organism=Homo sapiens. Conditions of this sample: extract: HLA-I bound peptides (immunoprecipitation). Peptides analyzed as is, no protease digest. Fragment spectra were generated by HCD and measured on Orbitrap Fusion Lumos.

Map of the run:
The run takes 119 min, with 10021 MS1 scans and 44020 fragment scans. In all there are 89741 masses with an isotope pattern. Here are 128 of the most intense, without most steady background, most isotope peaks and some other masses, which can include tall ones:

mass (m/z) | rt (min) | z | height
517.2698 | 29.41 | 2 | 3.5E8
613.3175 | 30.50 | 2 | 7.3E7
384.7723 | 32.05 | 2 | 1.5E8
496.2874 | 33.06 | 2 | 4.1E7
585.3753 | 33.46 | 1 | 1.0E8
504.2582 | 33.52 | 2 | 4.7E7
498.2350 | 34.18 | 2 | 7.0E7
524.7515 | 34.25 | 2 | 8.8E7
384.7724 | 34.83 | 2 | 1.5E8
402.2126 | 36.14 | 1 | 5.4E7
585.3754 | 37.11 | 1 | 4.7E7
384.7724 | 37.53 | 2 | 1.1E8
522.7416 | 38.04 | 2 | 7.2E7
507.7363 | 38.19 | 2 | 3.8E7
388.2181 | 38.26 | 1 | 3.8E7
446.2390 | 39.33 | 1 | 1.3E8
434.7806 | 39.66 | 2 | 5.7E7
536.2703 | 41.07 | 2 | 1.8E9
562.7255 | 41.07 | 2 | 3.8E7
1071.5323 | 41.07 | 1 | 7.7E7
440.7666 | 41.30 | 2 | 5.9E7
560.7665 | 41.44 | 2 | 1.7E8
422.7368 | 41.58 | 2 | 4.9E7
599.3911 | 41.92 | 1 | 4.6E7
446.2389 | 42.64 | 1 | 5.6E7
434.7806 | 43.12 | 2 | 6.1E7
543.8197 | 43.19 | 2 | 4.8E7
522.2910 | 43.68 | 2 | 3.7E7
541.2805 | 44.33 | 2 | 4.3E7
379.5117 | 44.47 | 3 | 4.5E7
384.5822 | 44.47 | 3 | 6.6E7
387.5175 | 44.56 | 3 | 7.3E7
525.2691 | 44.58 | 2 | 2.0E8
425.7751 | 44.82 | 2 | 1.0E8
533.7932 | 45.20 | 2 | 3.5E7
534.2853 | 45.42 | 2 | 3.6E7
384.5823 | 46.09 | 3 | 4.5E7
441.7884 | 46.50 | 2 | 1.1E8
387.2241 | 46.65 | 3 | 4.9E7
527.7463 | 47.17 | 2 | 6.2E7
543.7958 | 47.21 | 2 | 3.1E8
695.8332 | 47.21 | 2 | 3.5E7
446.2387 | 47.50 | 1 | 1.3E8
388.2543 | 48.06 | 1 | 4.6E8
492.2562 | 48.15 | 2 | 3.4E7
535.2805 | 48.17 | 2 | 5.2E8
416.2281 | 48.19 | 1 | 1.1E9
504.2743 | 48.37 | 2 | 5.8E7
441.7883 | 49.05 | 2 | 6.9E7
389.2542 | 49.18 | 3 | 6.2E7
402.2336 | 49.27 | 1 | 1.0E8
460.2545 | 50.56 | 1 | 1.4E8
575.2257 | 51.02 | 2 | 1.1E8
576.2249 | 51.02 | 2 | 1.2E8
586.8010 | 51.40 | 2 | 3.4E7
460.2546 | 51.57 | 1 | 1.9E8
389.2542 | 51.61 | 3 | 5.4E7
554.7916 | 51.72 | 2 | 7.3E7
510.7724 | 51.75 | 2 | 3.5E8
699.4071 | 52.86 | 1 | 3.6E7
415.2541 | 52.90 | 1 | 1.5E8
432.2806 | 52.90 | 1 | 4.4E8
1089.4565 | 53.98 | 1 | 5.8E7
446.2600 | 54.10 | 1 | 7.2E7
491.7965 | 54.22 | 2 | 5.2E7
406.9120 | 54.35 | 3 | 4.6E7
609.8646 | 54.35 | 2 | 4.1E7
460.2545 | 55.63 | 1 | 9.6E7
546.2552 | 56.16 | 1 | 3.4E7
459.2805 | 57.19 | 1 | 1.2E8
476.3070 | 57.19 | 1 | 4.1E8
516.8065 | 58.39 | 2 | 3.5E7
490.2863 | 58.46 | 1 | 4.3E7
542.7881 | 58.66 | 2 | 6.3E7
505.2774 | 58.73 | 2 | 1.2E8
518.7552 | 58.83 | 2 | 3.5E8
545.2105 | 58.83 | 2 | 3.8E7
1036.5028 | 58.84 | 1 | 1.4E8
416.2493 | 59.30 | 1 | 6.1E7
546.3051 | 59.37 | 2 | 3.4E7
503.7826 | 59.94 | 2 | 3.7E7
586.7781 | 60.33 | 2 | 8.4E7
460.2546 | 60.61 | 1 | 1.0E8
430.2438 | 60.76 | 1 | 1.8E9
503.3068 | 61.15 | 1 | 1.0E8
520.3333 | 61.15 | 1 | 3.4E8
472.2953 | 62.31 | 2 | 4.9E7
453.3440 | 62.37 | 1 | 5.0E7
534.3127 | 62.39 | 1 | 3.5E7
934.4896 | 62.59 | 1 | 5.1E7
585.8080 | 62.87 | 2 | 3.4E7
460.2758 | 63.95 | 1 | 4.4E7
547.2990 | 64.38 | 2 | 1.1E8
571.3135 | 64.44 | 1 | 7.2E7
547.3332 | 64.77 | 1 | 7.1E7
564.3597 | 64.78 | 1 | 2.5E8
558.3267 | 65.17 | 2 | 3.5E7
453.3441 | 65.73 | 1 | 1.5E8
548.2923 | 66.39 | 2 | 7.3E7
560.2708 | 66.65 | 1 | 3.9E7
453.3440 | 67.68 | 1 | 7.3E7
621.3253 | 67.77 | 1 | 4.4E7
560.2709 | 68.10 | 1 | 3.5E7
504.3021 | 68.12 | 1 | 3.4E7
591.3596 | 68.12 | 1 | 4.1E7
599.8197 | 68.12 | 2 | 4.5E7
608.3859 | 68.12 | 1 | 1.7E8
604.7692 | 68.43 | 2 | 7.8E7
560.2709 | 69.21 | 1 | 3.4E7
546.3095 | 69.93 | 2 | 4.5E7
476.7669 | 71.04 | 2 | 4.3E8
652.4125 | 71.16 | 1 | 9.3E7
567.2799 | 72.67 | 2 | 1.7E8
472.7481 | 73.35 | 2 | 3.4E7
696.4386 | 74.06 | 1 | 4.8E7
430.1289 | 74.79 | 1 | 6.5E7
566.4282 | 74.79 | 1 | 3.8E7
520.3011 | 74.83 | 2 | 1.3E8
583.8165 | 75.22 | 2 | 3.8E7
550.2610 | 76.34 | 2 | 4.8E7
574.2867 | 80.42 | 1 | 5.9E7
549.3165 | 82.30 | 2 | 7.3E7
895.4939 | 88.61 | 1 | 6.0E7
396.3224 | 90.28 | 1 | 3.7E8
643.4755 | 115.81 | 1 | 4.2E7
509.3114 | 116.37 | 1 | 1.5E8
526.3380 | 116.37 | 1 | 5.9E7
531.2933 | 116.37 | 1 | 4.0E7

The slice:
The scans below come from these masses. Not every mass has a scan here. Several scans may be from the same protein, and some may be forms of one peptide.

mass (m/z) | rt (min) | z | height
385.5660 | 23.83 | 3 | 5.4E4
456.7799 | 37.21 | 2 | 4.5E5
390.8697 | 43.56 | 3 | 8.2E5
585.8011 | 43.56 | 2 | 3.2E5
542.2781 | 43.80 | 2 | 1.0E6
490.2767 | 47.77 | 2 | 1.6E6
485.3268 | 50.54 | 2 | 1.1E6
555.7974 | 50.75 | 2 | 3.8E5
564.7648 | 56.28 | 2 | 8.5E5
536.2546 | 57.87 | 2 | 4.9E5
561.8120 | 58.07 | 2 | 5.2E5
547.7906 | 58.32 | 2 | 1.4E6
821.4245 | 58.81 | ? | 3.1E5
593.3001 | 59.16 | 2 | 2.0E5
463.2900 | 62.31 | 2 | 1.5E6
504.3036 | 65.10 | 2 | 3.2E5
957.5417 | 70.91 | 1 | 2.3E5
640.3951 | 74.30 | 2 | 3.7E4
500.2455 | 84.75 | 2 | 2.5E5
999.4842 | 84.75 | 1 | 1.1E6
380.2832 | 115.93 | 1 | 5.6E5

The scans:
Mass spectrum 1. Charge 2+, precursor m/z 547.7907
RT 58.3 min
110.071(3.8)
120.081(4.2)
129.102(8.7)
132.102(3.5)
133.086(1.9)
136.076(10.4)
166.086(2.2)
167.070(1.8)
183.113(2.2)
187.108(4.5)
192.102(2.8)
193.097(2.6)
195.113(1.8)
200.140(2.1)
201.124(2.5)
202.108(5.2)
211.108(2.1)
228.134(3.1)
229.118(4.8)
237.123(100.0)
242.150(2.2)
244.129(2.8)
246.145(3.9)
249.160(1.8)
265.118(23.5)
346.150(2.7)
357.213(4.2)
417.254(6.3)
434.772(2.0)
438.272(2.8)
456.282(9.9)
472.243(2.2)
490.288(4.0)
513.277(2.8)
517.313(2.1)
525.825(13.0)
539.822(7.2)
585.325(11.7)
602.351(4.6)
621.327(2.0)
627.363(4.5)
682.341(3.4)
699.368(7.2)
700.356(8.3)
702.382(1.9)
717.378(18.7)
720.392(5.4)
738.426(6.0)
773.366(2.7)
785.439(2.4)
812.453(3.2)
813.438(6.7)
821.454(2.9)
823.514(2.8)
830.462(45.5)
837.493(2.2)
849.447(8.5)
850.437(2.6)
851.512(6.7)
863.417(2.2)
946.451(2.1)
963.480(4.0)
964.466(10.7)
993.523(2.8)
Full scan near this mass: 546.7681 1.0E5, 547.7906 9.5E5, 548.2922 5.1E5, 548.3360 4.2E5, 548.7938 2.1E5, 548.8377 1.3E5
Peptide call: TYLDKVENI (99%)
From: Antiviral innate immune response effector IFIT1 (IFIT1, P09914)
What each peak is:
a2	237.123
y7	830.462
b2	265.118
y6	717.378
y5-NH3	585.325
immonium Y	136.076
internal LDKV	456.282
y6-NH3	700.356
y6-H2O	699.368
y7-NH3	813.438
b6	720.392
y2-NH3	229.118
y5	602.351
internal LDK	357.213
b8	963.480
y2	246.145
y1	132.102
y7-H2O	812.453
y2-H2O	228.134
y8	993.523
internal DK	244.129
internal DKVE	472.243
b8-NH3	946.451
b5	621.327
b6-H2O	702.382

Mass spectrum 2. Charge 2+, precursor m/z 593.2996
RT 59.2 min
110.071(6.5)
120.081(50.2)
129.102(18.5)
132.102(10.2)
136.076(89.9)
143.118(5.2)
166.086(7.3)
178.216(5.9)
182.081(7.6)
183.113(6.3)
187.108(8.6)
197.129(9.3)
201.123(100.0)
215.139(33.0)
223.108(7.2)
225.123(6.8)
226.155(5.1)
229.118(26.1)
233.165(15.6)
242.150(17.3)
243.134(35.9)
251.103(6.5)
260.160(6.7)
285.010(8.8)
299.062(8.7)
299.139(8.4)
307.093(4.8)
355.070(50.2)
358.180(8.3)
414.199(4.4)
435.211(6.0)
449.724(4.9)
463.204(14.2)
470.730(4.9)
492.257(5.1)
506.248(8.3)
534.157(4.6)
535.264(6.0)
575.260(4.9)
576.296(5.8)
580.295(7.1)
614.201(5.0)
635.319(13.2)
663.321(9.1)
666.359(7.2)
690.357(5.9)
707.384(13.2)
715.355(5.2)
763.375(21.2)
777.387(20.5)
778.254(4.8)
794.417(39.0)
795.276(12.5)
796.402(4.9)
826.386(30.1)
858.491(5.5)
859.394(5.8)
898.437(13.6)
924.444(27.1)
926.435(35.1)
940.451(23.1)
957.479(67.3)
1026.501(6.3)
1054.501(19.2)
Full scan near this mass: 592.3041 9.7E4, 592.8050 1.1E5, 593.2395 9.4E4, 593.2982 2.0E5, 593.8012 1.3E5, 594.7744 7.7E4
Peptide call: DLYSRQYQL (99%)
From: Protein unc-13 homolog B (UNC13B, O14795)
What each peak is:
a2	201.123
immonium Y	136.076
y7	957.479
y6	794.417
y2-NH3	243.134
b7	926.435
b2	229.118
y7-NH3	940.451
b6	763.375
y6-NH3	777.387
b8	1054.501
y2-H2O	242.150
a7	898.437
b5	635.319
y5	707.384
y1	132.102
internal YS-CO	223.108
y2	260.160
internal YS	251.103
a8	1026.501
internal YSRQ	535.264
y5-NH3	690.357
y7-NH3²⁺	470.730

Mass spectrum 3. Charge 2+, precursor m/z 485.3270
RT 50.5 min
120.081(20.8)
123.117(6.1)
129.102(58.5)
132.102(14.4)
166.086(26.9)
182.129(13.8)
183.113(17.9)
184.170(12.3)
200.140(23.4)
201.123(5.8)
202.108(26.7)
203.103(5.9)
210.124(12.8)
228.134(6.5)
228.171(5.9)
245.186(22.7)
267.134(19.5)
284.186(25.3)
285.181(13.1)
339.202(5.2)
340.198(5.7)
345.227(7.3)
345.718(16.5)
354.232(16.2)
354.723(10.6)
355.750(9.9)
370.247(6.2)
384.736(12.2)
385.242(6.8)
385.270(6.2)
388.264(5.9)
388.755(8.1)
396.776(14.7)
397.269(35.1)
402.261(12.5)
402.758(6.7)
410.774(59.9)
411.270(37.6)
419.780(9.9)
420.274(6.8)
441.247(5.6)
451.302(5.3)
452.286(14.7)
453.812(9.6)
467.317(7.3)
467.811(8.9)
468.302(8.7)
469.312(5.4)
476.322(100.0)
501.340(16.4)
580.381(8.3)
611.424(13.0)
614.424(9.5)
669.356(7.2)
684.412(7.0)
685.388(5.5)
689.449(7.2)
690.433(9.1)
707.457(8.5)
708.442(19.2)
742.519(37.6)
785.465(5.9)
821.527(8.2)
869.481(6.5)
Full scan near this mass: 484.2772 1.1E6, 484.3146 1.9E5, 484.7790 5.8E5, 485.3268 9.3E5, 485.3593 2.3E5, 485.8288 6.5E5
Peptide call: QVKIKQLL (99%)
From: Fibrinogen-like protein 1 (FGL1, Q08830)
What each peak is:
prec-H2O²⁺	476.322
b7-H2O²⁺	410.774
b7-NH3²⁺	411.270
y6	742.519
a2	200.140
y2	245.186
b6-NH3	708.442
y4	501.340
b6-H2O²⁺	354.232
b4-NH3	452.286
y1	132.102
b2-H2O	210.124
b6-NH3²⁺	354.723
b7²⁺	419.780
y5	614.424
b6-H2O	707.457
b5-NH3	580.381
b7-NH3	821.527
b2	228.134
internal IKQ	370.247
internal VK	228.171
b4	469.312
b4-H2O	451.302
b3-NH3	339.202

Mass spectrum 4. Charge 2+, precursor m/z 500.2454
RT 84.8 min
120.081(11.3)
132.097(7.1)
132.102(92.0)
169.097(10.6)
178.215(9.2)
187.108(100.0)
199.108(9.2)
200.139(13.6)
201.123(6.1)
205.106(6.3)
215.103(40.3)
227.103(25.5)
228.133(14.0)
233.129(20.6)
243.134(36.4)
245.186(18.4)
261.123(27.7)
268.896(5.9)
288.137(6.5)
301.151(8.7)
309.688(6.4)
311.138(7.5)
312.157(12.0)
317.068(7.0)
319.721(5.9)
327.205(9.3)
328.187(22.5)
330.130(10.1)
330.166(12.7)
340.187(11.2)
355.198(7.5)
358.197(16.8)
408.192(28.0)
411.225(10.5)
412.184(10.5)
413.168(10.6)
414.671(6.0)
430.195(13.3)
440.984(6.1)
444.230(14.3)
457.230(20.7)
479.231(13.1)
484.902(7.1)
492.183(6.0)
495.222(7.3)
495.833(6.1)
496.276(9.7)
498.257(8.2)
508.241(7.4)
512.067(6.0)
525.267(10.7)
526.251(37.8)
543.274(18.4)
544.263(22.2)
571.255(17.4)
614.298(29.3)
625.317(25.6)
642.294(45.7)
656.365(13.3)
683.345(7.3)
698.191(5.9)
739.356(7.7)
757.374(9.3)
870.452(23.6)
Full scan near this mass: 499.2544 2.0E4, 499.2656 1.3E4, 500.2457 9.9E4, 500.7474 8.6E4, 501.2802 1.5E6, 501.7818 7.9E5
Peptide call: PYFYAPEL (99%)
From: Albumin (ALB, P02769, Bos taurus), a common contaminant
What each peak is:
y1	132.102
b5	642.294
y2-H2O	243.134
a5	614.298
b3	408.192
b2	261.123
a2	233.129
b4	571.255
y3	358.197
internal FYAP	479.231
immonium F	120.081
y3-H2O	340.187
y4-H2O	411.225

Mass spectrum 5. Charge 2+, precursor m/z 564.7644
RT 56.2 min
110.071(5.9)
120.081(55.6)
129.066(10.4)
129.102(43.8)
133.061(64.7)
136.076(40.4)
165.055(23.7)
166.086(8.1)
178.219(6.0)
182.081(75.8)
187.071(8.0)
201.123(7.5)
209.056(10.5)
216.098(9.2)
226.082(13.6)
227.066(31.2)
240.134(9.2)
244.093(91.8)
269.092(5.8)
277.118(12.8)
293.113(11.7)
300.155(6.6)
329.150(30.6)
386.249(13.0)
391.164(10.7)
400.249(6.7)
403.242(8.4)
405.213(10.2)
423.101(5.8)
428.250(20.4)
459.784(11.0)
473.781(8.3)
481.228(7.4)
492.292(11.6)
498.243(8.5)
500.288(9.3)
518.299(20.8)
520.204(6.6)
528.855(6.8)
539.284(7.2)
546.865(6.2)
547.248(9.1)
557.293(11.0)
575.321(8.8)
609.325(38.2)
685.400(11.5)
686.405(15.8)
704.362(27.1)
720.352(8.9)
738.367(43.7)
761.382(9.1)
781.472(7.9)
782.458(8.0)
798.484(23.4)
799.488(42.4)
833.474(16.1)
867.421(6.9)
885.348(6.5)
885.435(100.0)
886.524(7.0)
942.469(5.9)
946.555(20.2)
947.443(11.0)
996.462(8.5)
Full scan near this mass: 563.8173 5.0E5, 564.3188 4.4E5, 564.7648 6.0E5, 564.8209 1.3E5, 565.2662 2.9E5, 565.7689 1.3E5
Peptide call: DQFEKLGEY (99%)
From: Albumin (ALB, P02769, Bos taurus), a common contaminant
What each peak is:
y7	885.435
b2	244.093
y1	182.081
immonium F	120.081
y6	738.367
immonium Y	136.076
y5	609.325
b2-NH3	227.066
internal FEKL	518.299
internal EKLG	428.250
b2-H2O	226.082
internal FE	277.118
y2-H2O	293.113
b8	947.443
b3	391.164
internal FEK	405.213
a2	216.098
b6	761.382
y6-H2O	720.352
y8-NH3	996.462
y8-H2O²⁺	498.243
internal GE	187.071
y4	481.228
y7-H2O	867.421
internal LGE	300.155
b4	520.204

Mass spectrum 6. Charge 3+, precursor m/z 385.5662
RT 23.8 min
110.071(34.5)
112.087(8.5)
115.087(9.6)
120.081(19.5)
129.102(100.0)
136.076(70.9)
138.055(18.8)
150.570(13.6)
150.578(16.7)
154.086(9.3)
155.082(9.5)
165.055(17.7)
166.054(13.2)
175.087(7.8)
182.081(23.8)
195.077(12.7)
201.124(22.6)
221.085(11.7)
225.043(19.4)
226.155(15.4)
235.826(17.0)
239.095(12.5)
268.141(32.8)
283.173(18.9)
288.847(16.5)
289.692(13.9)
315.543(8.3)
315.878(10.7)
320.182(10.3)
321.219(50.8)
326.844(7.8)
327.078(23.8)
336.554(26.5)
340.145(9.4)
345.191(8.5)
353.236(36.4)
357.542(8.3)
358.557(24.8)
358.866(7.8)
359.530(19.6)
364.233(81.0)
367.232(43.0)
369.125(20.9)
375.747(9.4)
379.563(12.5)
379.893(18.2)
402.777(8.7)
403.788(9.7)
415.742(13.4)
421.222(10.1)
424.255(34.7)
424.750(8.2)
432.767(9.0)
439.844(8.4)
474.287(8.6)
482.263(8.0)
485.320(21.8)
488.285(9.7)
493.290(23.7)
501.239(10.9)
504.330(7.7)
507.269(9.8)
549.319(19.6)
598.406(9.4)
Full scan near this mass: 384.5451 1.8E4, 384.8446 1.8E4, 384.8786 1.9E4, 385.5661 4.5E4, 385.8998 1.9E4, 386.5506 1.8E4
Peptide call: [-17.0265]-QRPKLKRVM[+15.9949] (65%)
From: Coiled-coil domain-containing protein 28A (CCDC28A, Q8IWP9), if the peptide is right
What each peak is:
prec-CH4SO³⁺	364.233
b2	268.141
b4	493.290
y2-CH4SO	201.124
y4-CH4SO	485.320
y4	549.319
prec-NH3³⁺	379.893
y1	166.054
prec-H2O³⁺	379.563
y3	421.222
y5-CH4SO	598.406
immonium R-NH3	112.087

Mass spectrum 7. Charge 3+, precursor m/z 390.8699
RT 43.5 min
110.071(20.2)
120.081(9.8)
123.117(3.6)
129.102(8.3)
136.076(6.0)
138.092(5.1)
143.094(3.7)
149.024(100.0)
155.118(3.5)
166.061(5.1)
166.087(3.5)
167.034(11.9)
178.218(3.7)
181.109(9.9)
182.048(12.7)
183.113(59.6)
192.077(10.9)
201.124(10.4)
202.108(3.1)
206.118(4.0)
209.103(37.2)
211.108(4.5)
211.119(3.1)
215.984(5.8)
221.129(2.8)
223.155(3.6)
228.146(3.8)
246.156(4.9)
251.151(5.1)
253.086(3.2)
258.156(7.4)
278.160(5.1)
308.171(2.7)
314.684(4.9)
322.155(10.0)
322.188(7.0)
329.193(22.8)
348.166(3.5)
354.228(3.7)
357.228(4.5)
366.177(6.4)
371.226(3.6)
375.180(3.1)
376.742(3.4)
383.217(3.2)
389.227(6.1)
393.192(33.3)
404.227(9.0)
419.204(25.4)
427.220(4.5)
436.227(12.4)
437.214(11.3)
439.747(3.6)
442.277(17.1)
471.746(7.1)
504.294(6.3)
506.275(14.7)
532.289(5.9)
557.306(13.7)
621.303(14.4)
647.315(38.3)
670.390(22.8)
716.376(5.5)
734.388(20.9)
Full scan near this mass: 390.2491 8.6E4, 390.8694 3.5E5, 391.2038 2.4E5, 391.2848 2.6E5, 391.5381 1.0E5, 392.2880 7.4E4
Peptide call: EVAHLDLARM[+15.9949] (99%)
From: Antiviral innate immune response effector IFIT1 (IFIT1, P09914)
What each peak is:
b6-H2O	647.315
y3	393.192
b4-H2O	419.204
y6-CH4SO	670.390
y3-CH4SO	329.193
y6	734.388
immonium H	110.071
y4-CH4SO	442.277
y4	506.275
y5	621.303
y5-CH4SO	557.306
y7²⁺	436.227
b4	437.214
a2	201.124
y2	322.155
y7-CH4SO²⁺	404.227
y2-CH4SO	258.156
y8²⁺	471.746
internal AHL	322.188
internal HLD	366.177
b5-H2O	532.289
y6-H2O	716.376
y7-H2O²⁺	427.220
b2-H2O	211.108
y8-CH4SO²⁺	439.747
y3-H2O	375.180
internal VAH	308.171

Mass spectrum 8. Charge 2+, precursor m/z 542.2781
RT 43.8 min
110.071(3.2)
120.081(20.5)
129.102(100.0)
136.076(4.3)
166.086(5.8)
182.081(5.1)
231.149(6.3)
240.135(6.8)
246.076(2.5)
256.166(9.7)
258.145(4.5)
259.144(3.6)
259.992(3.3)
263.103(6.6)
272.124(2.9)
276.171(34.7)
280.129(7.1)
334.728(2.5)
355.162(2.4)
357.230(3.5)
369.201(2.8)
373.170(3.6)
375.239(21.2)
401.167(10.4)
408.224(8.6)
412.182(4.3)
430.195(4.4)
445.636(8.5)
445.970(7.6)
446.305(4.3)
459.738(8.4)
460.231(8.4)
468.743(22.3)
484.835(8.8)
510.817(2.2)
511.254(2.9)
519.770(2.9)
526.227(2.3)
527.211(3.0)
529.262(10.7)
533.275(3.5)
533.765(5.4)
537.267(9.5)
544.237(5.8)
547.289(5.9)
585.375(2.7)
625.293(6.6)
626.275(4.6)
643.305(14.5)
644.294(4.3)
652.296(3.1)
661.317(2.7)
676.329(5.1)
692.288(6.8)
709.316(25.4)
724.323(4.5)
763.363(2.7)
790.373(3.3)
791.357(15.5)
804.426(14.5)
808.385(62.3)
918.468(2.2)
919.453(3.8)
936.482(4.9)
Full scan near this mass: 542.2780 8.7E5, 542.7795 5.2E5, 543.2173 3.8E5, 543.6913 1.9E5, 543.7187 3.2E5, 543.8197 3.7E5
Peptide call: FKVGDEKNF (99%)
From: Fibrinogen-like protein 1 (FGL1, Q08830)
What each peak is:
y7	808.385
b2	276.171
y6	709.316
y8²⁺	468.743
b3	375.239
immonium F	120.081
y7-NH3	791.357
b7	804.426
internal VGDE	401.167
y4	537.267
y3	408.224
y8-NH3²⁺	460.231
b8²⁺	459.738
y2	280.129
internal EK-H2O	240.135
y6-NH3	692.288
y2-NH3	263.103
b5	547.289
y1	166.086
prec-NH3²⁺	533.765
b6	676.329
y8	936.482
internal EK	258.145
internal GDEK	430.195
y8-NH3	919.453
internal DEK	373.170
b2-NH3	259.144
b3-H2O	357.230
prec-H2O²⁺	533.275
y7-H2O	790.373
y5	652.296
internal VGD	272.124
y6²⁺	355.162
b8	918.468

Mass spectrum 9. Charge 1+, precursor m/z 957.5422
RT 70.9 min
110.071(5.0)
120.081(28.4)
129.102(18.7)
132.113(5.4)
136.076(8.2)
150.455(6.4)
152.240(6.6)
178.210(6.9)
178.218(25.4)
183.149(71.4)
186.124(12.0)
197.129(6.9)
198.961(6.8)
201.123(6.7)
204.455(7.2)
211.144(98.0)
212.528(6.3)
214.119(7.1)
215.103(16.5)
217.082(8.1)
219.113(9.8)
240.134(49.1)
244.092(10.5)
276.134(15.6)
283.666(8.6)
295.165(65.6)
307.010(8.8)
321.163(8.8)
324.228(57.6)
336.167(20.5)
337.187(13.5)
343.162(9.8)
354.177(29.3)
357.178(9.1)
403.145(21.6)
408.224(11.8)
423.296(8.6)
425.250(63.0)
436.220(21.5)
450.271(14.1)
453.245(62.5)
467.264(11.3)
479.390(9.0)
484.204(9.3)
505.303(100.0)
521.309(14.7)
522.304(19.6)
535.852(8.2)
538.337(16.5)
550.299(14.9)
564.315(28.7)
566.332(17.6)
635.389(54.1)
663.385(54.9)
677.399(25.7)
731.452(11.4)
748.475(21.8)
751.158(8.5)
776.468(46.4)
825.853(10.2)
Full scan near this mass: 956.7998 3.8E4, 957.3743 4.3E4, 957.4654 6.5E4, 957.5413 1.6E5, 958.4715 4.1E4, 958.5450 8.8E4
Peptide call: [-17.0265]-QKNVPILY (99%)
From: Catenin alpha-1 (CTNNA1, P35221)
What each peak is:
y4	505.303
y2	295.165
a4	425.250
b4	453.245
internal PIL	324.228
b6	663.385
a6	635.389
b2	240.134
b7	776.468
b3	354.177
a7	748.475
b4-NH3	436.220
a5	522.304
b5	550.299
internal VPIL	423.296
immonium Y	136.076

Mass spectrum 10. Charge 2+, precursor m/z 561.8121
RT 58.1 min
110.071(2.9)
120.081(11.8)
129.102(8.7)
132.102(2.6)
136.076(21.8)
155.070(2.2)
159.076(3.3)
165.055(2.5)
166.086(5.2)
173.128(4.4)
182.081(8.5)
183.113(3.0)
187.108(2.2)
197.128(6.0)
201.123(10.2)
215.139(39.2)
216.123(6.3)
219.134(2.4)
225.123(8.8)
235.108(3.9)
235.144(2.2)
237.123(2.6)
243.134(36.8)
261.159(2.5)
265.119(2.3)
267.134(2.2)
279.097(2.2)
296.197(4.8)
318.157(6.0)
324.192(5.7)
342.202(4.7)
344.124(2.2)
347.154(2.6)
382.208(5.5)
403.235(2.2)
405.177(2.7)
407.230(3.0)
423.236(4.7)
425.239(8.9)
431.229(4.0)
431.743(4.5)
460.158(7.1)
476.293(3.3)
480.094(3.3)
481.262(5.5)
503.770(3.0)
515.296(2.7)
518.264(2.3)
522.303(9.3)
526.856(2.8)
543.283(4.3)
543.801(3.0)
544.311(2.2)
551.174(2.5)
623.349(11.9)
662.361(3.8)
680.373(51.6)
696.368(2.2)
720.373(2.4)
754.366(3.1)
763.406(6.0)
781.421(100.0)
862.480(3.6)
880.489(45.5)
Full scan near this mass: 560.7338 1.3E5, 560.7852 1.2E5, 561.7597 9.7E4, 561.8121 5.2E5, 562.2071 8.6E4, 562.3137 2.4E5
Peptide call: ELVTGTVRTF (99%)
From: Sorting nexin-4 (SNX4, O95219)
What each peak is:
y7	781.421
y6	680.373
y8	880.489
a2	215.139
b2	243.134
y5	623.349
immonium F	120.081
internal VT	201.123
y4	522.303
b4-H2O	425.239
b2-H2O	225.123
y7-H2O	763.406
b3-H2O	324.192
y7-H2O²⁺	382.208
y1	166.086
b3	342.202
y3	423.236
y8-H2O²⁺	431.743
internal VT-CO	173.128
y6-H2O	662.361
y8-H2O	862.480
internal TG	159.076
internal VT-H2O	183.113
y2	267.134

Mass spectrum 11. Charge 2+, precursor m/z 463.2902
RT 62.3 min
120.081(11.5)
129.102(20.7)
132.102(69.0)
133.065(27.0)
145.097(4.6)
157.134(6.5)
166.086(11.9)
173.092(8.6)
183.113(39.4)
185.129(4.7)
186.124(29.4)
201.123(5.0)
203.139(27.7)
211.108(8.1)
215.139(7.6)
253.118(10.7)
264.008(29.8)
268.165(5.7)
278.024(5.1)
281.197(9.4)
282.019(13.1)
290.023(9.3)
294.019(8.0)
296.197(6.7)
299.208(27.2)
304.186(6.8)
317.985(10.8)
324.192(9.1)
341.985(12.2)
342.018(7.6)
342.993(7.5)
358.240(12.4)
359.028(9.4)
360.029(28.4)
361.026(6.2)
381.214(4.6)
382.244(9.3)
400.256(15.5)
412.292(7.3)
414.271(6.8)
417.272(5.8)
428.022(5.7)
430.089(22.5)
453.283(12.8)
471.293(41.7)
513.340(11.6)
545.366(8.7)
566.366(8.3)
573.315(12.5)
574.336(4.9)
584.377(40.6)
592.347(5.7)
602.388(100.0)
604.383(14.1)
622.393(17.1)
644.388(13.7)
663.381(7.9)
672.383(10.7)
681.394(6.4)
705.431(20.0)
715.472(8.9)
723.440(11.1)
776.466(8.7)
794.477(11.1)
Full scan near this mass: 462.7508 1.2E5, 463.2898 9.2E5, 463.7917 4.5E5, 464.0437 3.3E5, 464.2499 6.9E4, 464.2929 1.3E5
Peptide call: [-17.0265]-QIVKGLTAL (85%); VLPQALTAL (10%)
From: Regulatory-associated protein of mTOR (RPTOR, Q8N122)
What each peak is (top candidate):
y6	602.388
y1	132.102
y6-H2O	584.377
y2	203.139
internal KGL	299.208
b7-H2O	705.431
b6	622.393
internal KGLT	400.256
b6-H2O	604.383
b7	723.440
b8	794.477
b3	324.192
b8-H2O	776.466
y3	304.186
a3	296.197
y4	417.272
y2-H2O	185.129

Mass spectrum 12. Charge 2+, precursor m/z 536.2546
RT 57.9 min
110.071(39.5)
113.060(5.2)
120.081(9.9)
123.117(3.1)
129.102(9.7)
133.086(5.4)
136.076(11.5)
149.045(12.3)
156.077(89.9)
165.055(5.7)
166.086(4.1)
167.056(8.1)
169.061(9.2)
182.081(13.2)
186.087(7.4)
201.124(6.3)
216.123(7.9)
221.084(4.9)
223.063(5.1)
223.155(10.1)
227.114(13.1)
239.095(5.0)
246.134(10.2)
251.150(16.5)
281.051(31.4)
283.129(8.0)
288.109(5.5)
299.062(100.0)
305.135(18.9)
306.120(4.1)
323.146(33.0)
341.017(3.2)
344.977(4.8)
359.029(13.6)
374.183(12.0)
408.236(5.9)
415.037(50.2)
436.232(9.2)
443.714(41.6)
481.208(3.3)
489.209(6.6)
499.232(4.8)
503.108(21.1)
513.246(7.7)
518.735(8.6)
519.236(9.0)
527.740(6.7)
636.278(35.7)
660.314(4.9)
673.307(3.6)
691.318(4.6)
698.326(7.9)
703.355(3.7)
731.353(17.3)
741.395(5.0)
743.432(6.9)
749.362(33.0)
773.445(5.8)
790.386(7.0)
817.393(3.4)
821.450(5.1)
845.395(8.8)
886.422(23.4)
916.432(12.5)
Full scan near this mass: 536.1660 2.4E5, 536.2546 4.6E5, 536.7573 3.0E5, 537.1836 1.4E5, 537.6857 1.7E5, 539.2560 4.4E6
Peptide call: GQHLFDFAH (99%)
From: Galectin-4 (LGALS4, P56470)
What each peak is:
y1	156.077
y7²⁺	443.714
immonium H	110.071
y5	636.278
b3	323.146
y6	749.362
y7	886.422
b3-H2O	305.135
y6-H2O	731.353
internal HL	251.150
y2	227.114
b8	916.432
y3	374.183
internal HL-CO	223.155
immonium F	120.081
b4	436.232
b2-NH3	169.061
b7	845.395
b6	698.326
internal HLFD	513.246
b2	186.087
prec-NH3²⁺	527.740
y4	489.209
a4	408.236
y8-NH3²⁺	499.232
b3-NH3	306.120
internal FDFA	481.208

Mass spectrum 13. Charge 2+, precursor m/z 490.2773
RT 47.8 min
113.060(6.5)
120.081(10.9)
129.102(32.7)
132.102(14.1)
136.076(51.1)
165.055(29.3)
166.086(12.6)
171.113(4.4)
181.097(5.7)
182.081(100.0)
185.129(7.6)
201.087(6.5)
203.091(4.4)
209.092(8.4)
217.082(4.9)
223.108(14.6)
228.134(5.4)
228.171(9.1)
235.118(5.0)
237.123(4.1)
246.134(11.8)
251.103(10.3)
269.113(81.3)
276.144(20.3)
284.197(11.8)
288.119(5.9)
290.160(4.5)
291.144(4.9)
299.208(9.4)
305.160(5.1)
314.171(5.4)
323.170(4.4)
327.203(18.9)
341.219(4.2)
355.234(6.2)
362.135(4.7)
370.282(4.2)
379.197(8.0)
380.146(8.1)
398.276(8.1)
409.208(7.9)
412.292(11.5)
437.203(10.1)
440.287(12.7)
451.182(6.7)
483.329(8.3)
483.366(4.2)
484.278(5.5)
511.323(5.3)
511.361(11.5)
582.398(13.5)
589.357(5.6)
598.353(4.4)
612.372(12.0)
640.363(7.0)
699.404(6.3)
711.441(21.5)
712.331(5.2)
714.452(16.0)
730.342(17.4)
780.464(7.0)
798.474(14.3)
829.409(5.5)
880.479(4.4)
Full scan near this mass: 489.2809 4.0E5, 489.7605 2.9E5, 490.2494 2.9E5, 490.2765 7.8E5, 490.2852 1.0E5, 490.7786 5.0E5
Peptide call: VKAVLAESY (99%)
From: Iron-responsive element-binding protein 2 (IREB2, P48200)
What each peak is:
y1	182.081
y2	269.113
immonium Y	136.076
b7	711.441
b8	798.474
b6	582.398
internal AVL	284.197
internal KAVL	412.292
b5	511.361
y2-H2O	251.103
b3	299.208
b2	228.171
b4	398.276
y3-H2O	380.146
internal LA	185.129
b8-H2O	780.464
y4-H2O	451.182
internal AE	201.087
internal AVLA	355.234
internal AES	288.119
internal LAE	314.171
internal ES	217.082
y8	880.479
internal AV	171.113
a4	370.282
a5	483.366

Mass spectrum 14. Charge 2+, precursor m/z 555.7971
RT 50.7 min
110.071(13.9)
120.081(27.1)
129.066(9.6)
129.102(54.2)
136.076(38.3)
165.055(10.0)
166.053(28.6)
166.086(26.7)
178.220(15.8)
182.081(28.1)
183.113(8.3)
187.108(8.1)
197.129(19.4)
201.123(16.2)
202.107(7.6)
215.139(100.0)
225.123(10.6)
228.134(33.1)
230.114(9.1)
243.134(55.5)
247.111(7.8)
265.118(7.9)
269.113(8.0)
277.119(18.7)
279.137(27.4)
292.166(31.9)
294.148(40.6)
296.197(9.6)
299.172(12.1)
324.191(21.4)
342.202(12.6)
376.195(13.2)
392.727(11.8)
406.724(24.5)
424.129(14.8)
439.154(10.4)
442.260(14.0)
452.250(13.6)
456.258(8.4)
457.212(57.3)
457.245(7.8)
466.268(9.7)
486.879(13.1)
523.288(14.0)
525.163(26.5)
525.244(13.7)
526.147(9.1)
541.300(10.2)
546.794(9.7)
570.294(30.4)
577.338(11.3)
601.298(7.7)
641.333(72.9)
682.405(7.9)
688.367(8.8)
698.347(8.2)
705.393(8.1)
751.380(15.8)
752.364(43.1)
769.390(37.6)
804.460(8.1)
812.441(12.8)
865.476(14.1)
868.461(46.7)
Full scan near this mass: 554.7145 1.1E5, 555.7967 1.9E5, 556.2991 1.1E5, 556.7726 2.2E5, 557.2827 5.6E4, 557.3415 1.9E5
Peptide call: EIVQAIYKM[+15.9949] (99%)
From: Neuron-specific calcium-binding protein hippocalcin (HPCA, P84074) (or a close relative)
What each peak is:
a2	215.139
y5	641.333
y3	457.212
b2	243.134
y7	868.461
y6-NH3	752.364
y2	294.148
immonium Y	136.076
y6	769.390
internal VQ	228.134
internal YK	292.166
y4	570.294
y1	166.053
b3-H2O	324.191
y2-NH3	277.119
b5-H2O	523.288
b4-H2O	452.250
b3	342.202
internal VQA	299.172
y5-CH4SO	577.338
b2-H2O	225.123
b5	541.300
prec-H2O²⁺	546.794
y6-CH4SO	705.393
y7-CH4SO	804.460

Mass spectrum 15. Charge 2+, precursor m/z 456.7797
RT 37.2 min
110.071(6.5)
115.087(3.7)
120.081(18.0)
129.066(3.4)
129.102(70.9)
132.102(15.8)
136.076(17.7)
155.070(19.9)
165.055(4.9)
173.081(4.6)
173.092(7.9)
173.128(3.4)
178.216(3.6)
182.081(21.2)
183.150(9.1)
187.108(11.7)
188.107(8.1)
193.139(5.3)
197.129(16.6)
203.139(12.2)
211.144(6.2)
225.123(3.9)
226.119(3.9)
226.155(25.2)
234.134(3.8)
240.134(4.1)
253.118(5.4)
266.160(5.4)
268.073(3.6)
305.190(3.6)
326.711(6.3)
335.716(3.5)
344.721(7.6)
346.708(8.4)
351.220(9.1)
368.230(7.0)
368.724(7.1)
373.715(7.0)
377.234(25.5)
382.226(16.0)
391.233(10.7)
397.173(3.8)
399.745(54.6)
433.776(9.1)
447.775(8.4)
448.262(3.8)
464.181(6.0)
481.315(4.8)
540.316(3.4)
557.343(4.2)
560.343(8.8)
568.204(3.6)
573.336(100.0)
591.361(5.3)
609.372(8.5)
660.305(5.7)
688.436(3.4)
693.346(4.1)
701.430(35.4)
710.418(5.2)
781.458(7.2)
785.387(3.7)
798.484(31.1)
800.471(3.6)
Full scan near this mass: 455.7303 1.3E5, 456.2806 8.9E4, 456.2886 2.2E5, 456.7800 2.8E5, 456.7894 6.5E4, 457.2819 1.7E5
Peptide call: [-17.0265]-QIKKQTAL (99%)
From: Albumin (ALB, P02769, Bos taurus), a common contaminant
What each peak is:
a2	197.129
b7-H2O²⁺	382.226
y1	132.102
y2	203.139
b7²⁺	391.233
y5	560.343
b5	609.372
prec-H2O²⁺	447.775
b6-H2O²⁺	346.708
y6²⁺	344.721
b7	781.458
b5-H2O	591.361
b6	710.418
b4	481.315
b2	225.123
prec-NH3²⁺	448.262
b5²⁺	305.190
y6-H2O²⁺	335.716
y6	688.436

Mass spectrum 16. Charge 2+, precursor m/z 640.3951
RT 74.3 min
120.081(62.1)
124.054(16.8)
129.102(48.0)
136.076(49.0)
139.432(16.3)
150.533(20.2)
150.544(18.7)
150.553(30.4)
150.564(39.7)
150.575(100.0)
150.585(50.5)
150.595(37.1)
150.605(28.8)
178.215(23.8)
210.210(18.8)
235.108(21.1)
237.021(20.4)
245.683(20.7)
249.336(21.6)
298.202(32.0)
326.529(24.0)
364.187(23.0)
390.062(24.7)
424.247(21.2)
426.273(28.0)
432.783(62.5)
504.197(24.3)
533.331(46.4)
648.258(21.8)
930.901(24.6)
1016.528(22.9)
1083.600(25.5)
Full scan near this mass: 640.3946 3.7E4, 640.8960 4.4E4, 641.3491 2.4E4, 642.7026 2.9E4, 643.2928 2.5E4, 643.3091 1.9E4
Peptide call: not identified

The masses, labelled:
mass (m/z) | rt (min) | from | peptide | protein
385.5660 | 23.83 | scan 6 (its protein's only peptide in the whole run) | [-17.0265]-QRPKLKRVM[+15.9949] (uncertain) | CCDC28A, if the peptide is right (rests on one peptide)
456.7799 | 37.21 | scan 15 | [-17.0265]-QIKKQTAL | ALB of Bos taurus, a contaminant
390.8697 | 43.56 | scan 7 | EVAHLDLARM[+15.9949] | IFIT1
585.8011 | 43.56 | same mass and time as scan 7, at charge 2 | EVAHLDLARM[+15.9949] | IFIT1
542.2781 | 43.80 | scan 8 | FKVGDEKNF | FGL1
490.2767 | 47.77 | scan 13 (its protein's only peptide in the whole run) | VKAVLAESY | IREB2 (rests on one peptide)
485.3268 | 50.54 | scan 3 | QVKIKQLL | FGL1
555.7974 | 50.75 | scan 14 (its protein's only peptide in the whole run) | EIVQAIYKM[+15.9949] | HPCA (or a close relative) (rests on one peptide)
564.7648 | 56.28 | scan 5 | DQFEKLGEY | ALB of Bos taurus, a contaminant
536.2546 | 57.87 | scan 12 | GQHLFDFAH | LGALS4
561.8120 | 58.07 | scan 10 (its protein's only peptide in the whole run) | ELVTGTVRTF | SNX4 (rests on one peptide)
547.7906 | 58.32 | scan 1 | TYLDKVENI | IFIT1
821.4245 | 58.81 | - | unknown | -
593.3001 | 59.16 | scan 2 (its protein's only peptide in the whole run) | DLYSRQYQL | UNC13B (rests on one peptide)
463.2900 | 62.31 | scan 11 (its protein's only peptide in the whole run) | [-17.0265]-QIVKGLTAL | RPTOR (rests on one peptide)
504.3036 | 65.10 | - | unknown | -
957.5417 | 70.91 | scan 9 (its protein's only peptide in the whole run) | [-17.0265]-QKNVPILY | CTNNA1 (rests on one peptide)
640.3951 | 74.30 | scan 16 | unknown | -
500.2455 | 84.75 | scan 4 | PYFYAPEL | ALB of Bos taurus, a contaminant
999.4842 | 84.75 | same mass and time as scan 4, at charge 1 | PYFYAPEL | ALB of Bos taurus, a contaminant
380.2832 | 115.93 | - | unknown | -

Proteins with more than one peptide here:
- Scans 1 and 7: 2 peptides of Antiviral innate immune response effector IFIT1 (IFIT1, P09914). These scans cover residues 116-124 and 340-349 of its 478 residues.
- Scans 3 and 8: 2 peptides of Fibrinogen-like protein 1 (FGL1, Q08830). These scans cover residues 48-55 and 191-199 of its 312 residues.
- Scans 4, 5 and 15: 3 peptides of Albumin (ALB, P02769, Bos taurus), a common contaminant. These scans cover residues 170-177, 416-424 and 545-552 of its 607 residues.